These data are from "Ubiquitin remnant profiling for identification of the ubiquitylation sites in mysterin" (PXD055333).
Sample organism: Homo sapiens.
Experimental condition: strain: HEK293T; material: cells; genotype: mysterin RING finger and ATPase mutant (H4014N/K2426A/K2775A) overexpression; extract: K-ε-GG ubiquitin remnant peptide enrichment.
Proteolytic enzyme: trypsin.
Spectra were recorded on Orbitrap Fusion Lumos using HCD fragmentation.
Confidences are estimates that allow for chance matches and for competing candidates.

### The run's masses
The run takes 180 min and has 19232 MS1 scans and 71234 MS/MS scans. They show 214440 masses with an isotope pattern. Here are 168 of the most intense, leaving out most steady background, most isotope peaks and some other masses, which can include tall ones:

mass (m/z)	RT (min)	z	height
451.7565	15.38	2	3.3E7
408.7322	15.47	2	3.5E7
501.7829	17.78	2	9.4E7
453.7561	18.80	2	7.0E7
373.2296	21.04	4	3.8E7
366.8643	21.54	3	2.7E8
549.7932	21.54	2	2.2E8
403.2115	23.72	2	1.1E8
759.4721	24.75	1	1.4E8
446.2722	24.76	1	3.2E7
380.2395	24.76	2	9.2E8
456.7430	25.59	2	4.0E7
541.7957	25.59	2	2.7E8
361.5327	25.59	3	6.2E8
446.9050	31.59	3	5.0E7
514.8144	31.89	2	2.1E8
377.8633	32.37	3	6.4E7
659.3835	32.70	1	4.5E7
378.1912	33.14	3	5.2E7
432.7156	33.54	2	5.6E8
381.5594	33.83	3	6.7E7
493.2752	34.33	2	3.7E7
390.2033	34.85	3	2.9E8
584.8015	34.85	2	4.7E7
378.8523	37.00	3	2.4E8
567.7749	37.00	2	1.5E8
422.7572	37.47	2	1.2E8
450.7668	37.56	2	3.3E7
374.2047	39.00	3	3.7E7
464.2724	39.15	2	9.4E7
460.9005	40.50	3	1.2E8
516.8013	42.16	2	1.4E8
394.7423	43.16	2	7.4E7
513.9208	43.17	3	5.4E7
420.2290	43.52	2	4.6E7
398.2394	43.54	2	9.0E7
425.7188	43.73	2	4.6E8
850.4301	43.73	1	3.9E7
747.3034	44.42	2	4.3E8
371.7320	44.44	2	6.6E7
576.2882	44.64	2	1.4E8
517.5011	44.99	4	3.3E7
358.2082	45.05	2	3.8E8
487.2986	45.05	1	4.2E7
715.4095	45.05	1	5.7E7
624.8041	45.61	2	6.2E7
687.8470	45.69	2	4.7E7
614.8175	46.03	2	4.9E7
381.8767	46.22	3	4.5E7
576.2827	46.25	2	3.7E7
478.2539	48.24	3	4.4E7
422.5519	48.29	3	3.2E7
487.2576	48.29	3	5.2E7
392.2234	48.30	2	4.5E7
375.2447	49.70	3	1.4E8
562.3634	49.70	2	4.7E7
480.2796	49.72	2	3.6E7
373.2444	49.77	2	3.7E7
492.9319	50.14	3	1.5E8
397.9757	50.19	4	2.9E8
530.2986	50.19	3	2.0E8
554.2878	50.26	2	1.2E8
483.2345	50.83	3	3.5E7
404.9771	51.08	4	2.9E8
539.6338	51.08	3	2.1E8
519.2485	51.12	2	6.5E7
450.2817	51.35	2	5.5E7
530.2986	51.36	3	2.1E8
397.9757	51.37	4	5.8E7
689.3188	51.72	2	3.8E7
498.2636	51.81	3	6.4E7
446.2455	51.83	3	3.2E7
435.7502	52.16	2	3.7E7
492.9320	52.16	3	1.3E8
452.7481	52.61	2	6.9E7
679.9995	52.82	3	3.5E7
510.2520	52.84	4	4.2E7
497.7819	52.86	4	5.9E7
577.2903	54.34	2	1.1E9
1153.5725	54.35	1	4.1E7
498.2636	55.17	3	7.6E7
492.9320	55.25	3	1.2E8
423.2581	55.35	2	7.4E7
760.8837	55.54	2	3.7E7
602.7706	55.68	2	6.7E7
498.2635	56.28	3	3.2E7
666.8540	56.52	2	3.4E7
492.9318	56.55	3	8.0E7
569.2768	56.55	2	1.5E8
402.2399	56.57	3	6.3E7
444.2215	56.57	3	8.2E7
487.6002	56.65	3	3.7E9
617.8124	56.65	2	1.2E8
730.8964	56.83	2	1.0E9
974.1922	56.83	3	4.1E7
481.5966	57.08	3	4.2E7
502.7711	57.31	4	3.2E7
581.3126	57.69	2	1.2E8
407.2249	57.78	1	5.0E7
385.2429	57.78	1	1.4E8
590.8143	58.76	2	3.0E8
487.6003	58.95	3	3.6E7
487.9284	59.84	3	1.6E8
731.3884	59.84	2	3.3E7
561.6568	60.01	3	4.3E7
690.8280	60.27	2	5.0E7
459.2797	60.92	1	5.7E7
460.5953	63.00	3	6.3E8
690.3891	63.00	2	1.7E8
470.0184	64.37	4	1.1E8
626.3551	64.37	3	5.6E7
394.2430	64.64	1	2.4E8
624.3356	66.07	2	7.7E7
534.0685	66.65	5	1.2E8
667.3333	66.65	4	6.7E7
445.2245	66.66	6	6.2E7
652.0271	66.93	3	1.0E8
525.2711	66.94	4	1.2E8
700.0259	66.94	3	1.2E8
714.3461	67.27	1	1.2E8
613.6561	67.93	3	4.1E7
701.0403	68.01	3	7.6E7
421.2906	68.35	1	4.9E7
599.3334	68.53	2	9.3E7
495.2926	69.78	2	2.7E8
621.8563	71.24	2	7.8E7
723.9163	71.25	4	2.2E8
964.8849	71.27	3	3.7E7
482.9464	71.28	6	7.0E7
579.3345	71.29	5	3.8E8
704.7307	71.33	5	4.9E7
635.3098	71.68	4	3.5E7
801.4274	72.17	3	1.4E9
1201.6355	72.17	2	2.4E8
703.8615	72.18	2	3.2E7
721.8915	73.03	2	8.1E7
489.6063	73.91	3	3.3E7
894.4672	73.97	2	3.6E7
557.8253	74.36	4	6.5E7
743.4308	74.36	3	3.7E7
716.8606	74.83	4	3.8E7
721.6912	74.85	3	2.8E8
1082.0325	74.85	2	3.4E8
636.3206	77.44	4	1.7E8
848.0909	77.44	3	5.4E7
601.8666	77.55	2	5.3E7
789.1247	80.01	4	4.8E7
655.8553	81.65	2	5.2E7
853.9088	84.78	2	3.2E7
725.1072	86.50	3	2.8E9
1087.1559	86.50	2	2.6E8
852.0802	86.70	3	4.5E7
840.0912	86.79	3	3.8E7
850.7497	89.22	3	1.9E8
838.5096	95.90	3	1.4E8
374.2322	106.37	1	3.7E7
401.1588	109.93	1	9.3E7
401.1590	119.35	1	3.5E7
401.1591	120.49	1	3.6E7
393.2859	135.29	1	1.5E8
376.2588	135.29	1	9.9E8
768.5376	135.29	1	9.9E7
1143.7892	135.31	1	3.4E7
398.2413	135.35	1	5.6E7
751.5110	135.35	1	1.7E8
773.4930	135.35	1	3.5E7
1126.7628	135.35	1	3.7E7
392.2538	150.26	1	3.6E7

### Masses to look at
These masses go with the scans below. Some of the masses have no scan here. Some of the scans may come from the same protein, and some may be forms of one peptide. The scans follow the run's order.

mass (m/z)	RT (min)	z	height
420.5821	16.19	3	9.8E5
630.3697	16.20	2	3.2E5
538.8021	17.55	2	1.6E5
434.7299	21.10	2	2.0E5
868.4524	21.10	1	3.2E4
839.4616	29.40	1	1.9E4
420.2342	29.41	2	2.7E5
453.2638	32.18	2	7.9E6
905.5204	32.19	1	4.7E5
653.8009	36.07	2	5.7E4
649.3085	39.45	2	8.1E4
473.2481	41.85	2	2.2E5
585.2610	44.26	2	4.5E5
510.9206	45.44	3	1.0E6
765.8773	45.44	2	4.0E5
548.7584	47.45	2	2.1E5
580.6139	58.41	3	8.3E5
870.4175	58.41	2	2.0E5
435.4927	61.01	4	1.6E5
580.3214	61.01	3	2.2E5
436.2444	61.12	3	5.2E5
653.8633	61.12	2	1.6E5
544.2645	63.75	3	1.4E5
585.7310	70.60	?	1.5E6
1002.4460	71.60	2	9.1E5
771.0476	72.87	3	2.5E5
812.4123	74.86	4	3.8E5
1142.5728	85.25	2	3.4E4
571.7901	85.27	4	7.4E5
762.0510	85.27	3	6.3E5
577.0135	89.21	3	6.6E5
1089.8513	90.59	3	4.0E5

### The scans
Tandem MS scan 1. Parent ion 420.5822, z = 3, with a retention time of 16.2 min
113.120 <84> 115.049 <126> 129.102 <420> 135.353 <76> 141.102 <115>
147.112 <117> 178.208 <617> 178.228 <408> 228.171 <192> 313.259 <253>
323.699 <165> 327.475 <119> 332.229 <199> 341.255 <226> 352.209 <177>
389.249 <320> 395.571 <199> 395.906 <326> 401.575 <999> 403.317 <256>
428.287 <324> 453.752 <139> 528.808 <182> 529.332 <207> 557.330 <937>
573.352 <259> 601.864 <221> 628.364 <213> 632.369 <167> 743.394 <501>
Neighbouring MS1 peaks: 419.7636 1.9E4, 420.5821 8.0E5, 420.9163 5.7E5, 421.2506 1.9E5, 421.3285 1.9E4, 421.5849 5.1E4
Top candidate: KLDSLGKEKNK
Confidence: 90%
Protein: Rho GTPase-activating protein 6 (ARHGAP6, O43182)
Ion assignments:
113.120 <84>[none] 115.049 <126>[none] 129.102 <420>[y1-H2O] 135.353 <76>[none] 141.102 <115>[none]
147.112 <117>[y1] 178.208 <617>[none] 178.228 <408>[none] 228.171 <192>[none] 313.259 <253>[none]
323.699 <165>[y5++] 327.475 <119>[none] 332.229 <199>[none] 341.255 <226>[none] 352.209 <177>[y6++]
389.249 <320>[y3] 395.571 <199>[none] 395.906 <326>[none] 401.575 <999>[none] 403.317 <256>[none]
428.287 <324>[none] 453.752 <139>[none] 528.808 <182>[none] 529.332 <207>[a5] 557.330 <937>[b5]
573.352 <259>[none] 601.864 <221>[none] 628.364 <213>[none] 632.369 <167>[none] 743.394 <501>[none]

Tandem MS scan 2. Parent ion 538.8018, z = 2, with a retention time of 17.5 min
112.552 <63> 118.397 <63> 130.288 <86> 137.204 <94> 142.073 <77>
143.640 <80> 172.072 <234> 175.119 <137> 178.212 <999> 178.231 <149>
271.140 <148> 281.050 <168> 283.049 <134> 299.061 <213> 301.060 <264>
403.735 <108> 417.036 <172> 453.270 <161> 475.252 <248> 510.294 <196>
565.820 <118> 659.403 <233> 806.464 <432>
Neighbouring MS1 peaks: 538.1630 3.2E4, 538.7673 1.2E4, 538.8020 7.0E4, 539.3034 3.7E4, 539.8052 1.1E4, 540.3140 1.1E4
Top candidate: GNVFK(+114.04)NKR
Confidence: 70%
Other contenders: GNVFKNK(+114.04)R (30%)
Same sequence; the site is what is uncertain.
Protein: Large ribosomal subunit protein eL19 (RPL19, P84098)
Ion assignments for the first candidate:
112.552 <63>[none] 118.397 <63>[none] 130.288 <86>[none] 137.204 <94>[none] 142.073 <77>[none]
143.640 <80>[none] 172.072 <234>[b2] 175.119 <137>[y1] 178.212 <999>[none] 178.231 <149>[none]
271.140 <148>[b3] 281.050 <168>[none] 283.049 <134>[none] 299.061 <213>[none] 301.060 <264>[none]
403.735 <108>[y5++] 417.036 <172>[none] 453.270 <161>[y6++] 475.252 <248>[none] 510.294 <196>[y7++]
565.820 <118>[none] 659.403 <233>[none] 806.464 <432>[y5]

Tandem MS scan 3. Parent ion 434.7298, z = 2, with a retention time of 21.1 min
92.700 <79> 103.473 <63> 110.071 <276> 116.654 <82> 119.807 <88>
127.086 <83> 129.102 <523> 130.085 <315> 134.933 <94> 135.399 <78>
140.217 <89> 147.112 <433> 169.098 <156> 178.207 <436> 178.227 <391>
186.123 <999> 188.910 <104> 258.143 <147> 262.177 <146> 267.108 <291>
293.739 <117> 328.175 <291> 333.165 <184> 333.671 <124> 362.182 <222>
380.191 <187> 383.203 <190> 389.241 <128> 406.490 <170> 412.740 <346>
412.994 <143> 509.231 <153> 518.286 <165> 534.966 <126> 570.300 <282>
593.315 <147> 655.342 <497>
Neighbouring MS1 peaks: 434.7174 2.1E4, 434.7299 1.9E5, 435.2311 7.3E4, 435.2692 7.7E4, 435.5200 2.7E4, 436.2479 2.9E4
Top candidate: NVHELEK
Confidence: 90%
Protein: Myosin-10 (MYH10, P35580) (or a close relative)
Ion assignments:
92.700 <79>[none] 103.473 <63>[none] 110.071 <276>[H immonium] 116.654 <82>[none] 119.807 <88>[none]
127.086 <83>[none] 129.102 <523>[y1-H2O] 130.085 <315>[y1-NH3] 134.933 <94>[none] 135.399 <78>[none]
140.217 <89>[none] 147.112 <433>[y1] 169.098 <156>[none] 178.207 <436>[none] 178.227 <391>[none]
186.123 <999>[a2] 188.910 <104>[none] 258.143 <147>[y2-H2O] 262.177 <146>[none] 267.108 <291>[internal HE]
293.739 <117>[none] 328.175 <291>[y5++] 333.165 <184>[b3-H2O] 333.671 <124>[none] 362.182 <222>[internal HEL-H2O]
380.191 <187>[internal HEL] 383.203 <190>[none] 389.241 <128>[y3] 406.490 <170>[none] 412.740 <346>[none]
412.994 <143>[none] 509.231 <153>[none] 518.286 <165>[y4] 534.966 <126>[none] 570.300 <282>[none]
593.315 <147>[b5] 655.342 <497>[y5]

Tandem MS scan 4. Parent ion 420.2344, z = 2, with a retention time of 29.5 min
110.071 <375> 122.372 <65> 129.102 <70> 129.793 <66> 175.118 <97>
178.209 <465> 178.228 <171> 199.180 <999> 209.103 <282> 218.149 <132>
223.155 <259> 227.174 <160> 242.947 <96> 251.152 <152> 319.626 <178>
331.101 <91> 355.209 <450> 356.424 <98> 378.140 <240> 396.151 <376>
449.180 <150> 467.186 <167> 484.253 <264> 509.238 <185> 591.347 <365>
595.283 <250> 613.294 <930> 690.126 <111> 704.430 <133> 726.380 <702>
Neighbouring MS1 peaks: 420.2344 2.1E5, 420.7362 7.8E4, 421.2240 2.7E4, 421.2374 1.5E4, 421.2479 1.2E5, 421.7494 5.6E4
Top candidate: LLEEHAK
Confidence: 95%
Protein: B-cell receptor-associated protein 31 (BCAP31, P51572)
Ion assignments:
110.071 <375>[H immonium] 122.372 <65>[none] 129.102 <70>[y1-H2O] 129.793 <66>[none] 175.118 <97>[none]
178.209 <465>[none] 178.228 <171>[none] 199.180 <999>[a2] 209.103 <282>[internal HA] 218.149 <132>[y2]
223.155 <259>[none] 227.174 <160>[b2] 242.947 <96>[none] 251.152 <152>[none] 319.626 <178>[none]
331.101 <91>[none] 355.209 <450>[y3] 356.424 <98>[none] 378.140 <240>[internal EEH-H2O] 396.151 <376>[internal EEH]
449.180 <150>[none] 467.186 <167>[internal EEHA] 484.253 <264>[y4] 509.238 <185>[internal LEEH] 591.347 <365>[none]
595.283 <250>[y5-H2O] 613.294 <930>[y5] 690.126 <111>[none] 704.430 <133>[none] 726.380 <702>[y6]

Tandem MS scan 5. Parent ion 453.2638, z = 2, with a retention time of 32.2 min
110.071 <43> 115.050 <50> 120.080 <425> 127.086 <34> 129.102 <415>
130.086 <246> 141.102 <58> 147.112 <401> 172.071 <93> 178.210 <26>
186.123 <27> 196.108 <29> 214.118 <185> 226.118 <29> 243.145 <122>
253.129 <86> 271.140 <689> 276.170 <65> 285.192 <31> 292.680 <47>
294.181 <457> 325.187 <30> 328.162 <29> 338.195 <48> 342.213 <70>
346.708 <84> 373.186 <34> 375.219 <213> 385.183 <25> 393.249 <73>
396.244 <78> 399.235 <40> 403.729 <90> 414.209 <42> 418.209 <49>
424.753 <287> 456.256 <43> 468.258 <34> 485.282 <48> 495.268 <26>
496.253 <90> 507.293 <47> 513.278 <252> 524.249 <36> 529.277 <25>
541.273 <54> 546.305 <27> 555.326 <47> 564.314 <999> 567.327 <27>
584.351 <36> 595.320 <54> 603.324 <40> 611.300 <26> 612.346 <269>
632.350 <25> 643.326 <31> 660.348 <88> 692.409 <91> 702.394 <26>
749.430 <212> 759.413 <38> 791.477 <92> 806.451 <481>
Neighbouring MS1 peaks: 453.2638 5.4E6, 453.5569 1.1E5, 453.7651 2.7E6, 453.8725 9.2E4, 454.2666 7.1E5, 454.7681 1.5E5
Top candidate: VK(+114.04)GNVFK
Confidence: 99%
Protein: Large ribosomal subunit protein eL19 (RPL19, P84098)
Ion assignments:
110.071 <43>[none] 115.050 <50>[none] 120.080 <425>[F immonium] 127.086 <34>[none] 129.102 <415>[y1-H2O]
130.086 <246>[y1-NH3] 141.102 <58>[none] 147.112 <401>[y1] 172.071 <93>[internal GN] 178.210 <26>[none]
186.123 <27>[internal NV-CO] 196.108 <29>[none] 214.118 <185>[internal NV] 226.118 <29>[none] 243.145 <122>[none]
253.129 <86>[none] 271.140 <689>[internal GNV] 276.170 <65>[y2-H2O] 285.192 <31>[none] 292.680 <47>[none]
294.181 <457>[y2] 325.187 <30>[b2-NH3] 328.162 <29>[none] 338.195 <48>[none] 342.213 <70>[b2]
346.708 <84>[none] 373.186 <34>[none] 375.219 <213>[none] 385.183 <25>[none] 393.249 <73>[y3]
396.244 <78>[none] 399.235 <40>[b3] 403.729 <90>[y6++] 414.209 <42>[internal K(+114.04)GN] 418.209 <49>[internal GNVF]
424.753 <287>[none] 456.256 <43>[none] 468.258 <34>[none] 485.282 <48>[a4] 495.268 <26>[b4-H2O]
496.253 <90>[b4-NH3] 507.293 <47>[y4] 513.278 <252>[b4] 524.249 <36>[none] 529.277 <25>[none]
541.273 <54>[none] 546.305 <27>[none] 555.326 <47>[none] 564.314 <999>[y5] 567.327 <27>[none]
584.351 <36>[a5] 595.320 <54>[b5-NH3] 603.324 <40>[none] 611.300 <26>[none] 612.346 <269>[b5]
632.350 <25>[none] 643.326 <31>[none] 660.348 <88>[none] 692.409 <91>[none] 702.394 <26>[none]
749.430 <212>[none] 759.413 <38>[b6] 791.477 <92>[none] 806.451 <481>[y6]

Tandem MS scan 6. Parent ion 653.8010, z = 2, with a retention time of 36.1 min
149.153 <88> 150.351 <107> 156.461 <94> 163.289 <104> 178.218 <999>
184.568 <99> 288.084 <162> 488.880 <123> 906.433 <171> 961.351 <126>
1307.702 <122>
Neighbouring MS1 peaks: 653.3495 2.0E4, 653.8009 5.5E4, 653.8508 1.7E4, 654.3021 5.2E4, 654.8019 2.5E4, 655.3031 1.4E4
Top candidate: no reliable match

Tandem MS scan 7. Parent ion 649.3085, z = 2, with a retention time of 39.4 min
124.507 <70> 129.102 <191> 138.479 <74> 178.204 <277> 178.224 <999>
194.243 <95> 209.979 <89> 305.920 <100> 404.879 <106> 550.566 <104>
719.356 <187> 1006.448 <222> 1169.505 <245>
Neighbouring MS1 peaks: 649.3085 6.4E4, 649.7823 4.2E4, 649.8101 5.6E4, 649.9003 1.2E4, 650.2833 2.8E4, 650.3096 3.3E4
Top candidate: KYMEENDQLK
Confidence: 60%
Protein: B-cell receptor-associated protein 31 (BCAP31, P51572), if the peptide is right
Ion assignments:
124.507 <70>[none] 129.102 <191>[y1-H2O] 138.479 <74>[none] 178.204 <277>[none] 178.224 <999>[none]
194.243 <95>[none] 209.979 <89>[none] 305.920 <100>[none] 404.879 <106>[none] 550.566 <104>[none]
719.356 <187>[none] 1006.448 <222>[y8] 1169.505 <245>[y9]

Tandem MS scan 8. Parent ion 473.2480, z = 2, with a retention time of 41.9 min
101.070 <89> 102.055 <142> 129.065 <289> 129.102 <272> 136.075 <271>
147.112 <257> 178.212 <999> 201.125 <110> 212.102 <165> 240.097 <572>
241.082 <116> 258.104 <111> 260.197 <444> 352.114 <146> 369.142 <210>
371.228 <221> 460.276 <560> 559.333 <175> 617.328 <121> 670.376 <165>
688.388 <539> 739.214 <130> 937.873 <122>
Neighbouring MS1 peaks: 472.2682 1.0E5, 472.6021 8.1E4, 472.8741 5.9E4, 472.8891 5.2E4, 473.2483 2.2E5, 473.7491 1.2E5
Top candidate: EQEVAELK
Confidence: 90%
Protein: Myosin-10 (MYH10, P35580) (or a close relative)
Ion assignments:
101.070 <89>[Q immonium] 102.055 <142>[a1] 129.065 <289>[none] 129.102 <272>[y1-H2O] 136.075 <271>[none]
147.112 <257>[y1] 178.212 <999>[none] 201.125 <110>[none] 212.102 <165>[none] 240.097 <572>[b2-H2O]
241.082 <116>[b2-NH3] 258.104 <111>[b2] 260.197 <444>[y2] 352.114 <146>[none] 369.142 <210>[b3-H2O]
371.228 <221>[y3-H2O] 460.276 <560>[y4] 559.333 <175>[none] 617.328 <121>[none] 670.376 <165>[y6-H2O]
688.388 <539>[y6] 739.214 <130>[none] 937.873 <122>[none]

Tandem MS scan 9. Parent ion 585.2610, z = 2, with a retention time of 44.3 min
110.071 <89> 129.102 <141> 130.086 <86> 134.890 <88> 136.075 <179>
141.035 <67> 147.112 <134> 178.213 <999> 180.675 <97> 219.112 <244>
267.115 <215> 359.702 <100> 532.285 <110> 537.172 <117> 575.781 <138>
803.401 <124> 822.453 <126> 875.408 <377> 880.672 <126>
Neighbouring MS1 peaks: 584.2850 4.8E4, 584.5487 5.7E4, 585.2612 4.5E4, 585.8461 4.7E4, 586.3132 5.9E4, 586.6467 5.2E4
Top candidate: YMEENDQLK
Confidence: 80%
Protein: B-cell receptor-associated protein 31 (BCAP31, P51572), if the peptide is right
Ion assignments:
110.071 <89>[none] 129.102 <141>[y1-H2O] 130.086 <86>[y1-NH3] 134.890 <88>[none] 136.075 <179>[Y immonium]
141.035 <67>[none] 147.112 <134>[y1] 178.213 <999>[none] 180.675 <97>[none] 219.112 <244>[none]
267.115 <215>[a2] 359.702 <100>[none] 532.285 <110>[none] 537.172 <117>[none] 575.781 <138>[none]
803.401 <124>[none] 822.453 <126>[none] 875.408 <377>[y7] 880.672 <126>[none]

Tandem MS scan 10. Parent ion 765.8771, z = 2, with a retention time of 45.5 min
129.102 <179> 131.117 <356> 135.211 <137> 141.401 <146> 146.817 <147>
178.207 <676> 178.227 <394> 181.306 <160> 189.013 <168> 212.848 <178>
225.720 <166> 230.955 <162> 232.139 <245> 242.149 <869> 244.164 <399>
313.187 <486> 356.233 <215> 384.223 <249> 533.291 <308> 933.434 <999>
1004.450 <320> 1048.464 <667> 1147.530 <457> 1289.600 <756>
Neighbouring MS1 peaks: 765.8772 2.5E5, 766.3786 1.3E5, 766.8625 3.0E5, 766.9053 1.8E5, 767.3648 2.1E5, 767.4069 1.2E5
Top candidate: LQAAVDGPMDKKEE
Confidence: 90%
Protein: B-cell receptor-associated protein 31 (BCAP31, P51572)
Ion assignments:
129.102 <179>[none] 131.117 <356>[none] 135.211 <137>[none] 141.401 <146>[none] 146.817 <147>[none]
178.207 <676>[none] 178.227 <394>[none] 181.306 <160>[none] 189.013 <168>[none] 212.848 <178>[none]
225.720 <166>[none] 230.955 <162>[none] 232.139 <245>[none] 242.149 <869>[b2] 244.164 <399>[none]
313.187 <486>[b3] 356.233 <215>[none] 384.223 <249>[b4] 533.291 <308>[y4] 933.434 <999>[y8]
1004.450 <320>[none] 1048.464 <667>[y9] 1147.530 <457>[y10] 1289.600 <756>[y12]

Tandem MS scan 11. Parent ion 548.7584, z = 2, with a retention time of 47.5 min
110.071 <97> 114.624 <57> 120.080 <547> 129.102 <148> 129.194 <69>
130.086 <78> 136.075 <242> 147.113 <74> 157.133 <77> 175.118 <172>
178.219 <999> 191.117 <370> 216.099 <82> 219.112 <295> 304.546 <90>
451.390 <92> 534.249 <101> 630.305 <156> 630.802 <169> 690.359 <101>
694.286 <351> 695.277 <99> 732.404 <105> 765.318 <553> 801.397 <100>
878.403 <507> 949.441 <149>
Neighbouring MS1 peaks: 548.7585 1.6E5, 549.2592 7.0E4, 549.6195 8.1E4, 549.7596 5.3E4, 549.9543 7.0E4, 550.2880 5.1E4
Top candidate: FALAC(+57.02)NASDK
Confidence: 99%
Protein: Replication factor C subunit 2 (RFC2, P35250)
Ion assignments:
110.071 <97>[none] 114.624 <57>[none] 120.080 <547>[F immonium] 129.102 <148>[y1-H2O] 129.194 <69>[none]
130.086 <78>[y1-NH3] 136.075 <242>[none] 147.113 <74>[y1] 157.133 <77>[none] 175.118 <172>[none]
178.219 <999>[none] 191.117 <370>[a2] 216.099 <82>[none] 219.112 <295>[b2] 304.546 <90>[none]
451.390 <92>[none] 534.249 <101>[y5] 630.305 <156>[none] 630.802 <169>[none] 690.359 <101>[none]
694.286 <351>[y6] 695.277 <99>[none] 732.404 <105>[none] 765.318 <553>[y7] 801.397 <100>[none]
878.403 <507>[y8] 949.441 <149>[y9]

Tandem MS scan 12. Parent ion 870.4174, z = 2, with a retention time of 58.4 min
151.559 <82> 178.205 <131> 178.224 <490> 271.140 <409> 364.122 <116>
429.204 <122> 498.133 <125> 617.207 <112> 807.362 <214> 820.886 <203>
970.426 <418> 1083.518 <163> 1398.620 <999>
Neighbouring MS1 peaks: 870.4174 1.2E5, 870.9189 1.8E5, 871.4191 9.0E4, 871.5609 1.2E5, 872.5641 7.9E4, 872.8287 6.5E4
Top candidate: VK(+114.04)GEEIYSMDEGIR
Confidence: 90%
Protein: Importin-9 (IPO9, Q96P70)
Ion assignments:
151.559 <82>[none] 178.205 <131>[none] 178.224 <490>[none] 271.140 <409>[none] 364.122 <116>[none]
429.204 <122>[none] 498.133 <125>[none] 617.207 <112>[none] 807.362 <214>[y7] 820.886 <203>[y13++]
970.426 <418>[y8] 1083.518 <163>[y9] 1398.620 <999>[y12]

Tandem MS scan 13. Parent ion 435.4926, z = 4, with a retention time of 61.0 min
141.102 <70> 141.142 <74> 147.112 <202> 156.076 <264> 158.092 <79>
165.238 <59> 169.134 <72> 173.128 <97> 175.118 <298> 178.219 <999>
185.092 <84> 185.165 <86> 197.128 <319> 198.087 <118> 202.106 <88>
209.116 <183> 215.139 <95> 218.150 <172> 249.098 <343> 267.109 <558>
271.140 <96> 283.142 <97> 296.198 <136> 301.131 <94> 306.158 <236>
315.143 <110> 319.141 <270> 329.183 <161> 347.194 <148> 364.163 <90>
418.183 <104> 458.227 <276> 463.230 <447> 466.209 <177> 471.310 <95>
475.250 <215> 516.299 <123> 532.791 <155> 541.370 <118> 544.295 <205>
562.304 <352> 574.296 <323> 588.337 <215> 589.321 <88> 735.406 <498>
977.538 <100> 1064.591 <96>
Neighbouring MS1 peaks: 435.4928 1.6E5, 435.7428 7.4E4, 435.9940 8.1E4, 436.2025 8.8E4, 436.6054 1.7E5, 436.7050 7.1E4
Top candidate: EHPVVISK(+114.04)FIQEAK
Confidence: 99%
Protein: Multifunctional protein CAD (CAD, P27708)
Ion assignments:
141.102 <70>[none] 141.142 <74>[none] 147.112 <202>[y1] 156.076 <264>[none] 158.092 <79>[none]
165.238 <59>[none] 169.134 <72>[internal PV-CO] 173.128 <97>[none] 175.118 <298>[none] 178.219 <999>[none]
185.092 <84>[none] 185.165 <86>[none] 197.128 <319>[internal PV] 198.087 <118>[none] 202.106 <88>[none]
209.116 <183>[none] 215.139 <95>[none] 218.150 <172>[y2] 249.098 <343>[b2-H2O] 267.109 <558>[b2]
271.140 <96>[none] 283.142 <97>[none] 296.198 <136>[internal PVV] 301.131 <94>[none] 306.158 <236>[none]
315.143 <110>[none] 319.141 <270>[none] 329.183 <161>[y3-H2O] 347.194 <148>[y3] 364.163 <90>[b3]
418.183 <104>[none] 458.227 <276>[y4-NH3] 463.230 <447>[b4] 466.209 <177>[none] 471.310 <95>[none]
475.250 <215>[y4] 516.299 <123>[none] 532.791 <155>[y8++] 541.370 <118>[none] 544.295 <205>[b5-H2O]
562.304 <352>[b5] 574.296 <323>[none] 588.337 <215>[y5] 589.321 <88>[none] 735.406 <498>[y6]
977.538 <100>[y7] 1064.591 <96>[y8]

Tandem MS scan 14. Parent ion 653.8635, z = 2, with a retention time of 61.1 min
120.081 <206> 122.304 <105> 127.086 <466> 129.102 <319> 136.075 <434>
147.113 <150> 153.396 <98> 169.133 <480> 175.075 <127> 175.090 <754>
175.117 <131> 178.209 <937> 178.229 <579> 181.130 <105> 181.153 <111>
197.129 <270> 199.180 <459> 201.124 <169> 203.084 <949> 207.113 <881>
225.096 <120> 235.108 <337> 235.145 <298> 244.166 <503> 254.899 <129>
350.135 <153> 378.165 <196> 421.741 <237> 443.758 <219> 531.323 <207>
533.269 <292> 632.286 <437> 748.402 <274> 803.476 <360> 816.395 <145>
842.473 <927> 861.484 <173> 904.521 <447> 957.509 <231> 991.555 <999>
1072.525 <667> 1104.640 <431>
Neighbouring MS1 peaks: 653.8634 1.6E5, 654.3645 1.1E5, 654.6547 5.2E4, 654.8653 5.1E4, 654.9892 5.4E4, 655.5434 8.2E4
Top candidate: AMLSTGFK(+114.04)IPK
Confidence: 99%
Protein: Multifunctional protein CAD (CAD, P27708)
Ion assignments:
120.081 <206>[F immonium] 122.304 <105>[none] 127.086 <466>[none] 129.102 <319>[y1-H2O] 136.075 <434>[none]
147.113 <150>[y1] 153.396 <98>[none] 169.133 <480>[none] 175.075 <127>[none] 175.090 <754>[a2]
175.117 <131>[none] 178.209 <937>[none] 178.229 <579>[none] 181.130 <105>[none] 181.153 <111>[none]
197.129 <270>[none] 199.180 <459>[none] 201.124 <169>[none] 203.084 <949>[b2] 207.113 <881>[none]
225.096 <120>[none] 235.108 <337>[none] 235.145 <298>[none] 244.166 <503>[y2] 254.899 <129>[none]
350.135 <153>[none] 378.165 <196>[none] 421.741 <237>[none] 443.758 <219>[y7-H2O++] 531.323 <207>[none]
533.269 <292>[none] 632.286 <437>[none] 748.402 <274>[none] 803.476 <360>[y6] 816.395 <145>[none]
842.473 <927>[none] 861.484 <173>[none] 904.521 <447>[y7] 957.509 <231>[none] 991.555 <999>[y8]
1072.525 <667>[none] 1104.640 <431>[y9]
Likely also present: SFDDPIVQTER, charge 2, m/z 653.82; its peaks: y1 175.12, b2 235.11, b3 350.14, y4 533.27, y7 842.47, y9 1072.53

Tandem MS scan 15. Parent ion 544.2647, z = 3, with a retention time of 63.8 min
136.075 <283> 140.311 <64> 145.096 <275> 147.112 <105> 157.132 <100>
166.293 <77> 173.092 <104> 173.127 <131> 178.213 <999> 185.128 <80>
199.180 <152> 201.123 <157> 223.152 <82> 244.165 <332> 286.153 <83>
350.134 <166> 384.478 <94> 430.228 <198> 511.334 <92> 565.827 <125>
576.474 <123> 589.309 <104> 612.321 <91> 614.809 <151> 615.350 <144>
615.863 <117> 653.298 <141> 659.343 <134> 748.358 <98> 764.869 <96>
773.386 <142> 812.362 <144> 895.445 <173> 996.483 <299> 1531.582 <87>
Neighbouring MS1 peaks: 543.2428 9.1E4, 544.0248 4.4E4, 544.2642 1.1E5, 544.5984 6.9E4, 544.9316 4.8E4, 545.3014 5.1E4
Top candidate: TASDFITK(+114.04)MDYPK
Confidence: 99%
Protein: Gelsolin (GSN, P06396)
Ion assignments:
136.075 <283>[Y immonium] 140.311 <64>[none] 145.096 <275>[a2] 147.112 <105>[y1] 157.132 <100>[none]
166.293 <77>[none] 173.092 <104>[b2] 173.127 <131>[none] 178.213 <999>[none] 185.128 <80>[none]
199.180 <152>[none] 201.123 <157>[none] 223.152 <82>[none] 244.165 <332>[y2] 286.153 <83>[none]
350.134 <166>[internal SDF] 384.478 <94>[none] 430.228 <198>[none] 511.334 <92>[none] 565.827 <125>[none]
576.474 <123>[none] 589.309 <104>[none] 612.321 <91>[none] 614.809 <151>[none] 615.350 <144>[none]
615.863 <117>[none] 653.298 <141>[y5] 659.343 <134>[none] 748.358 <98>[none] 764.869 <96>[none]
773.386 <142>[none] 812.362 <144>[none] 895.445 <173>[y6] 996.483 <299>[y7] 1531.582 <87>[none]

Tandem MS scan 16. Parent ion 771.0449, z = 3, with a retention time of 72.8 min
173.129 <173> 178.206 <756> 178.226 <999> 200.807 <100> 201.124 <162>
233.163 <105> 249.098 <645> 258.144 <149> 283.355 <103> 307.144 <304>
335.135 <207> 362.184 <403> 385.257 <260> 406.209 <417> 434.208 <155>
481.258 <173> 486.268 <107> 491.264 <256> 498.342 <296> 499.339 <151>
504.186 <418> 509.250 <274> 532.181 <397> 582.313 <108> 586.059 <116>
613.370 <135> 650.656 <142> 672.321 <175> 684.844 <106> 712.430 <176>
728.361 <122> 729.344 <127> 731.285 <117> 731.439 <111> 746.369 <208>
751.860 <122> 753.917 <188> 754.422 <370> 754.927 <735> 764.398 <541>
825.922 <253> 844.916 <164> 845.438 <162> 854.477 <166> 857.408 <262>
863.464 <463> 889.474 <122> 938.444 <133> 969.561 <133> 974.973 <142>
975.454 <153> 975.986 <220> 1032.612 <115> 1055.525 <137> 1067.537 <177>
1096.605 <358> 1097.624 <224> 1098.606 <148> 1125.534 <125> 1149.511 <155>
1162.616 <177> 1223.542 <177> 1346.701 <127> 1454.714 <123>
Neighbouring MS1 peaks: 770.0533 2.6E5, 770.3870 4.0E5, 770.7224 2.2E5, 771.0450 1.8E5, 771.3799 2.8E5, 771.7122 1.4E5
Top candidate: (-17.03)-QHLFYGQYEGK(+114.04)VSSVALC(+57.02)K
Confidence: 99%
Protein: Importin-9 (IPO9, Q96P70)
Ion assignments:
173.129 <173>[none] 178.206 <756>[none] 178.226 <999>[none] 200.807 <100>[none] 201.124 <162>[none]
233.163 <105>[none] 249.098 <645>[b2] 258.144 <149>[internal SVA] 283.355 <103>[none] 307.144 <304>[y2]
335.135 <207>[none] 362.184 <403>[b3] 385.257 <260>[none] 406.209 <417>[none] 434.208 <155>[none]
481.258 <173>[a4] 486.268 <107>[internal GK(+114.04)VS] 491.264 <256>[y4] 498.342 <296>[none] 499.339 <151>[none]
504.186 <418>[none] 509.250 <274>[b4] 532.181 <397>[none] 582.313 <108>[none] 586.059 <116>[none]
613.370 <135>[none] 650.656 <142>[y16+++] 672.321 <175>[b5] 684.844 <106>[none] 712.430 <176>[none]
728.361 <122>[none] 729.344 <127>[b6] 731.285 <117>[none] 731.439 <111>[none] 746.369 <208>[none]
751.860 <122>[none] 753.917 <188>[none] 754.422 <370>[none] 754.927 <735>[none] 764.398 <541>[y7]
825.922 <253>[none] 844.916 <164>[none] 845.438 <162>[y8-H2O] 854.477 <166>[none] 857.408 <262>[b7]
863.464 <463>[y8] 889.474 <122>[none] 938.444 <133>[none] 969.561 <133>[none] 974.973 <142>[none]
975.454 <153>[none] 975.986 <220>[none] 1032.612 <115>[none] 1055.525 <137>[none] 1067.537 <177>[none]
1096.605 <358>[none] 1097.624 <224>[none] 1098.606 <148>[none] 1125.534 <125>[none] 1149.511 <155>[b9]
1162.616 <177>[y10] 1223.542 <177>[none] 1346.701 <127>[none] 1454.714 <123>[y12]

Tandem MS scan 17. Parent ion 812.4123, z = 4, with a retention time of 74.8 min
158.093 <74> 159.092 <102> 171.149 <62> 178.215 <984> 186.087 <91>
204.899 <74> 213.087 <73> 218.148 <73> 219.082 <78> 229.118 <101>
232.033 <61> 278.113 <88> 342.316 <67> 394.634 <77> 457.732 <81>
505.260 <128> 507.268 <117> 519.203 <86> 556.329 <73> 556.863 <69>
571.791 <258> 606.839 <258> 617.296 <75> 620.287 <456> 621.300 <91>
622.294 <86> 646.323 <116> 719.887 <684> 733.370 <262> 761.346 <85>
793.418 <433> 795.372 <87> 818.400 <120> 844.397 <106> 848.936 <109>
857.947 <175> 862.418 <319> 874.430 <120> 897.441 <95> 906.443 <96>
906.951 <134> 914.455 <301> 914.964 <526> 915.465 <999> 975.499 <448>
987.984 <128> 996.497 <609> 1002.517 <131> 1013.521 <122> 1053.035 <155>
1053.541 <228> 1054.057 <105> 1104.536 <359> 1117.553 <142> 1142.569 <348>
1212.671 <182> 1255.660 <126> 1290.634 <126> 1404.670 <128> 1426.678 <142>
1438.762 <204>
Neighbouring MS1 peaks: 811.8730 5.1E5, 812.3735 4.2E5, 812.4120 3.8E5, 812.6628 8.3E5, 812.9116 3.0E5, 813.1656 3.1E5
Top candidate: NALKQETEVELYNEFPEPIKLDK(+114.04)NDR
Confidence: 99%
Protein: Ras-related protein Rab-7a (RAB7A, P51149)
Ion assignments:
158.093 <74>[a2] 159.092 <102>[none] 171.149 <62>[none] 178.215 <984>[none] 186.087 <91>[b2]
204.899 <74>[none] 213.087 <73>[none] 218.148 <73>[none] 219.082 <78>[none] 229.118 <101>[internal EV]
232.033 <61>[none] 278.113 <88>[internal YN] 342.316 <67>[none] 394.634 <77>[none] 457.732 <81>[b8++]
505.260 <128>[none] 507.268 <117>[b9++] 519.203 <86>[none] 556.329 <73>[none] 556.863 <69>[none]
571.791 <258>[b10++] 606.839 <258>[y9++] 617.296 <75>[none] 620.287 <456>[none] 621.300 <91>[none]
622.294 <86>[none] 646.323 <116>[y4] 719.887 <684>[y11++] 733.370 <262>[none] 761.346 <85>[y5]
793.418 <433>[y12++] 795.372 <87>[none] 818.400 <120>[none] 844.397 <106>[none] 848.936 <109>[y13-H2O++]
857.947 <175>[y13++] 862.418 <319>[none] 874.430 <120>[y6] 897.441 <95>[b8-NH3] 906.443 <96>[y14-NH3++]
906.951 <134>[y14-NH3++ isotope] 914.455 <301>[b8] 914.964 <526>[y14++] 915.465 <999>[y14++ isotope] 975.499 <448>[none]
987.984 <128>[y15-NH3++] 996.497 <609>[y15++] 1002.517 <131>[y7] 1013.521 <122>[b9] 1053.035 <155>[y16++]
1053.541 <228>[y16++ isotope] 1054.057 <105>[none] 1104.536 <359>[none] 1117.553 <142>[y17++] 1142.569 <348>[b10]
1212.671 <182>[y9] 1255.660 <126>[b11] 1290.634 <126>[none] 1404.670 <128>[none] 1426.678 <142>[none]
1438.762 <204>[y11]

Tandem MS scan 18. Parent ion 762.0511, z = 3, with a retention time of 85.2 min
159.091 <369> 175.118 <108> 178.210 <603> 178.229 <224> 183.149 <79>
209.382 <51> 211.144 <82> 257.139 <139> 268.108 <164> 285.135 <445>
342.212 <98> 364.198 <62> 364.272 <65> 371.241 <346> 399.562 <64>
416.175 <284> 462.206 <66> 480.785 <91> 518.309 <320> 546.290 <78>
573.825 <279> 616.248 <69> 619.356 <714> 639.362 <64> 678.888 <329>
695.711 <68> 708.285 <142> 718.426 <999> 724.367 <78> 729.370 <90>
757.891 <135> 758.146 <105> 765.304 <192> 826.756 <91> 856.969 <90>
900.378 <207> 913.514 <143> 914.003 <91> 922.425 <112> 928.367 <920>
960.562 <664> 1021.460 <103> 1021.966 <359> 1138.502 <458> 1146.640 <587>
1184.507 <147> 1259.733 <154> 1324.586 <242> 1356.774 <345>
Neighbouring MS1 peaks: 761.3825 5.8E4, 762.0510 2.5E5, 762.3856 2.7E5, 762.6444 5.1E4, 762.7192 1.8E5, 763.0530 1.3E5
Top candidate: FHMYEGYPLWK(+114.04)VTFPVR
Confidence: 99%
Protein: Purine nucleoside phosphorylase (PNP, P00491)
Ion assignments:
159.091 <369>[W immonium] 175.118 <108>[y1] 178.210 <603>[none] 178.229 <224>[none] 183.149 <79>[internal PL-CO]
209.382 <51>[none] 211.144 <82>[internal PL] 257.139 <139>[a2] 268.108 <164>[none] 285.135 <445>[b2]
342.212 <98>[internal K(+114.04)V] 364.198 <62>[none] 364.272 <65>[none] 371.241 <346>[y3] 399.562 <64>[none]
416.175 <284>[b3] 462.206 <66>[none] 480.785 <91>[y7++] 518.309 <320>[y4] 546.290 <78>[none]
573.825 <279>[y8++] 616.248 <69>[none] 619.356 <714>[y5] 639.362 <64>[internal PLWK(+114.04)] 678.888 <329>[y10++]
695.711 <68>[none] 708.285 <142>[b5] 718.426 <999>[y6] 724.367 <78>[none] 729.370 <90>[none]
757.891 <135>[none] 758.146 <105>[none] 765.304 <192>[b6] 826.756 <91>[none] 856.969 <90>[none]
900.378 <207>[none] 913.514 <143>[none] 914.003 <91>[none] 922.425 <112>[none] 928.367 <920>[b7]
960.562 <664>[y7] 1021.460 <103>[none] 1021.966 <359>[none] 1138.502 <458>[b9] 1146.640 <587>[y8]
1184.507 <147>[none] 1259.733 <154>[y9] 1324.586 <242>[b10] 1356.774 <345>[y10]

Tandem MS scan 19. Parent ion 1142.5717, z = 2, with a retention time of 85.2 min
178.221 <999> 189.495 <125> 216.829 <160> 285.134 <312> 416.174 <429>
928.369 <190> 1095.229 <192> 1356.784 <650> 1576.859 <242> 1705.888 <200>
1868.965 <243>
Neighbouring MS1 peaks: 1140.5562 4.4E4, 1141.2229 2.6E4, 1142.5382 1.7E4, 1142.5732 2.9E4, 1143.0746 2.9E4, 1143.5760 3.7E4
The same neutral mass as scan 18, in a different charge state and at about the same time. Shared peaks include scan 18's b2, b3, b7 and y10.
Top candidate: FHMYEGYPLWK(+114.04)VTFPVR
Confidence: 90%
Protein: Purine nucleoside phosphorylase (PNP, P00491)
Ion assignments:
178.221 <999>[none] 189.495 <125>[none] 216.829 <160>[none] 285.134 <312>[b2] 416.174 <429>[b3]
928.369 <190>[b7] 1095.229 <192>[none] 1356.784 <650>[y10] 1576.859 <242>[y12] 1705.888 <200>[none]
1868.965 <243>[y14]

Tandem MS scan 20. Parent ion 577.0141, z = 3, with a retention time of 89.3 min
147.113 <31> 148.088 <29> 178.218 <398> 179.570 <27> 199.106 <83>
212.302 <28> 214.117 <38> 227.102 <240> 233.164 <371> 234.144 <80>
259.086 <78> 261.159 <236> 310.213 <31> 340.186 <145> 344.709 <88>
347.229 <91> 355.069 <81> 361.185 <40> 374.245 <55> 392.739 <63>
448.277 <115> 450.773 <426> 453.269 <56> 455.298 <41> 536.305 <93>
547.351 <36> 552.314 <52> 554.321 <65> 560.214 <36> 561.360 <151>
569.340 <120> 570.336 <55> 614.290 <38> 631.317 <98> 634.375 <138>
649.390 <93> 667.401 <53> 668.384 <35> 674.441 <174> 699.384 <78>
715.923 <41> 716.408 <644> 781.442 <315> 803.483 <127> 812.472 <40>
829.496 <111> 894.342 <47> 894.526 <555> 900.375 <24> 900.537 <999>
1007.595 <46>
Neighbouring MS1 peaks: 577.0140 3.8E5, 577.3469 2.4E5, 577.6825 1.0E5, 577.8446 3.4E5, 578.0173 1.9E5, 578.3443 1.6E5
Top candidate: LK(+114.04)VNFLPEIITLSK
Confidence: 99%
Protein: Cytoplasmic dynein 1 heavy chain 1 (DYNC1H1, Q14204)
Ion assignments:
147.113 <31>[y1] 148.088 <29>[none] 178.218 <398>[none] 179.570 <27>[none] 199.106 <83>[internal PE-CO]
212.302 <28>[none] 214.117 <38>[internal VN] 227.102 <240>[internal PE] 233.164 <371>[internal FL-CO] 234.144 <80>[y2]
259.086 <78>[none] 261.159 <236>[internal FL] 310.213 <31>[none] 340.186 <145>[internal LPE] 344.709 <88>[none]
347.229 <91>[y3] 355.069 <81>[none] 361.185 <40>[internal VNF] 374.245 <55>[none] 392.739 <63>[none]
448.277 <115>[y4] 450.773 <426>[y8++] 453.269 <56>[internal LPEI] 455.298 <41>[b3] 536.305 <93>[none]
547.351 <36>[none] 552.314 <52>[b4-NH3] 554.321 <65>[internal PEIIT] 560.214 <36>[none] 561.360 <151>[y5]
569.340 <120>[b4] 570.336 <55>[none] 614.290 <38>[none] 631.317 <98>[none] 634.375 <138>[none]
649.390 <93>[none] 667.401 <53>[internal PEIITL] 668.384 <35>[none] 674.441 <174>[y6] 699.384 <78>[b5-NH3]
715.923 <41>[none] 716.408 <644>[b5] 781.442 <315>[none] 803.483 <127>[y7] 812.472 <40>[b6-NH3]
829.496 <111>[b6] 894.342 <47>[none] 894.526 <555>[none] 900.375 <24>[none] 900.537 <999>[y8]
1007.595 <46>[none]

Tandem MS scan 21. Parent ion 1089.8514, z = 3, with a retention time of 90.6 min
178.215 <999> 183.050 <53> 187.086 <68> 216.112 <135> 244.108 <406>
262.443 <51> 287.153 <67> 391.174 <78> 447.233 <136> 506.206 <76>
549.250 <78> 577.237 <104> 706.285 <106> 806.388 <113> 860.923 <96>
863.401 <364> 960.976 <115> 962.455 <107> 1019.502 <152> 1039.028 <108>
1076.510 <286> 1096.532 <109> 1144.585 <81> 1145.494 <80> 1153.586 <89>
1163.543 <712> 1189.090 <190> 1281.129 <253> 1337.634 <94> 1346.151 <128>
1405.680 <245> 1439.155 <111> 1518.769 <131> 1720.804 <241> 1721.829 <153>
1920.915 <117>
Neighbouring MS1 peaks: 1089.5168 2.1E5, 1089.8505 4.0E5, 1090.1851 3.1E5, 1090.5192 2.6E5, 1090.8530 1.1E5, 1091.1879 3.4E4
Top candidate: unassigned

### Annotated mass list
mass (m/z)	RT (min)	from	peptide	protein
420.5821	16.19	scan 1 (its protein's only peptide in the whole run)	KLDSLGKEKNK	ARHGAP6 (rests on one peptide)
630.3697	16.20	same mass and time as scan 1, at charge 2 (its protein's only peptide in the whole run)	KLDSLGKEKNK	ARHGAP6 (rests on one peptide)
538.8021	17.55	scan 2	GNVFK(+114.04)NKR (site uncertain)	RPL19
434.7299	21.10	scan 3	NVHELEK	MYH10 (or a close relative)
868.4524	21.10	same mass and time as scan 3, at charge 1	NVHELEK	MYH10 (or a close relative)
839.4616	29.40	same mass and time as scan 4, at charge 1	LLEEHAK	BCAP31
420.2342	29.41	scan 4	LLEEHAK	BCAP31
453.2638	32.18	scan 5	VK(+114.04)GNVFK	RPL19
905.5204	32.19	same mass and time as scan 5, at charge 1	VK(+114.04)GNVFK	RPL19
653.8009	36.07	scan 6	unknown	-
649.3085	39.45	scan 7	KYMEENDQLK (uncertain)	BCAP31, if the peptide is right
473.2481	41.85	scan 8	EQEVAELK	MYH10 (or a close relative)
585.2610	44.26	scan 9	YMEENDQLK (uncertain)	BCAP31, if the peptide is right
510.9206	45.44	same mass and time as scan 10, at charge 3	LQAAVDGPMDKKEE	BCAP31
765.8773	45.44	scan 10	LQAAVDGPMDKKEE	BCAP31
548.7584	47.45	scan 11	FALAC(+57.02)NASDK	RFC2
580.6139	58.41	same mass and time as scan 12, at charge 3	VK(+114.04)GEEIYSMDEGIR	IPO9
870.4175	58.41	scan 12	VK(+114.04)GEEIYSMDEGIR	IPO9
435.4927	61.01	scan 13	EHPVVISK(+114.04)FIQEAK	CAD
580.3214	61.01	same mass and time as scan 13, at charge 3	EHPVVISK(+114.04)FIQEAK	CAD
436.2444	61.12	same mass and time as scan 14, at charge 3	AMLSTGFK(+114.04)IPK	CAD
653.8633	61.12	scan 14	AMLSTGFK(+114.04)IPK	CAD
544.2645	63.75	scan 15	TASDFITK(+114.04)MDYPK	GSN
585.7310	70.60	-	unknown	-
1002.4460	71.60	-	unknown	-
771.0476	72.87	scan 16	(-17.03)-QHLFYGQYEGK(+114.04)VSSVALC(+57.02)K	IPO9
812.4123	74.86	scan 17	NALKQETEVELYNEFPEPIKLDK(+114.04)NDR	RAB7A
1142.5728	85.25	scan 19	FHMYEGYPLWK(+114.04)VTFPVR	PNP
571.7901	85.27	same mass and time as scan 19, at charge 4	FHMYEGYPLWK(+114.04)VTFPVR	PNP
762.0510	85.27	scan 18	FHMYEGYPLWK(+114.04)VTFPVR	PNP
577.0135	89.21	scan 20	LK(+114.04)VNFLPEIITLSK	DYNC1H1
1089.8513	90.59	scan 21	unknown	-

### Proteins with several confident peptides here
- Scans 2 and 5: 2 peptides of Large ribosomal subunit protein eL19 (RPL19, P84098). These scans cover residues 127-136 of its 196 residues.
- Scans 3 and 8: 2 peptides of Myosin-10 (MYH10, P35580). These scans cover residues 1173-1180 and 1526-1532 of its 1976 residues. Each could also come from a close relative.
- Scans 4 and 10: 2 peptides of B-cell receptor-associated protein 31 (BCAP31, P51572). These scans cover residues 226-246 of its 246 residues. Scans 7 and 9 may belong here too.
- Scans 12 and 16: 2 peptides of Importin-9 (IPO9, Q96P70). These scans cover residues 847-865 and 883-896 of its 1041 residues.
- Scans 13 and 14: 2 peptides of Multifunctional protein CAD (CAD, P27708). These scans cover residues 1120-1133 and 1302-1312 of its 2225 residues.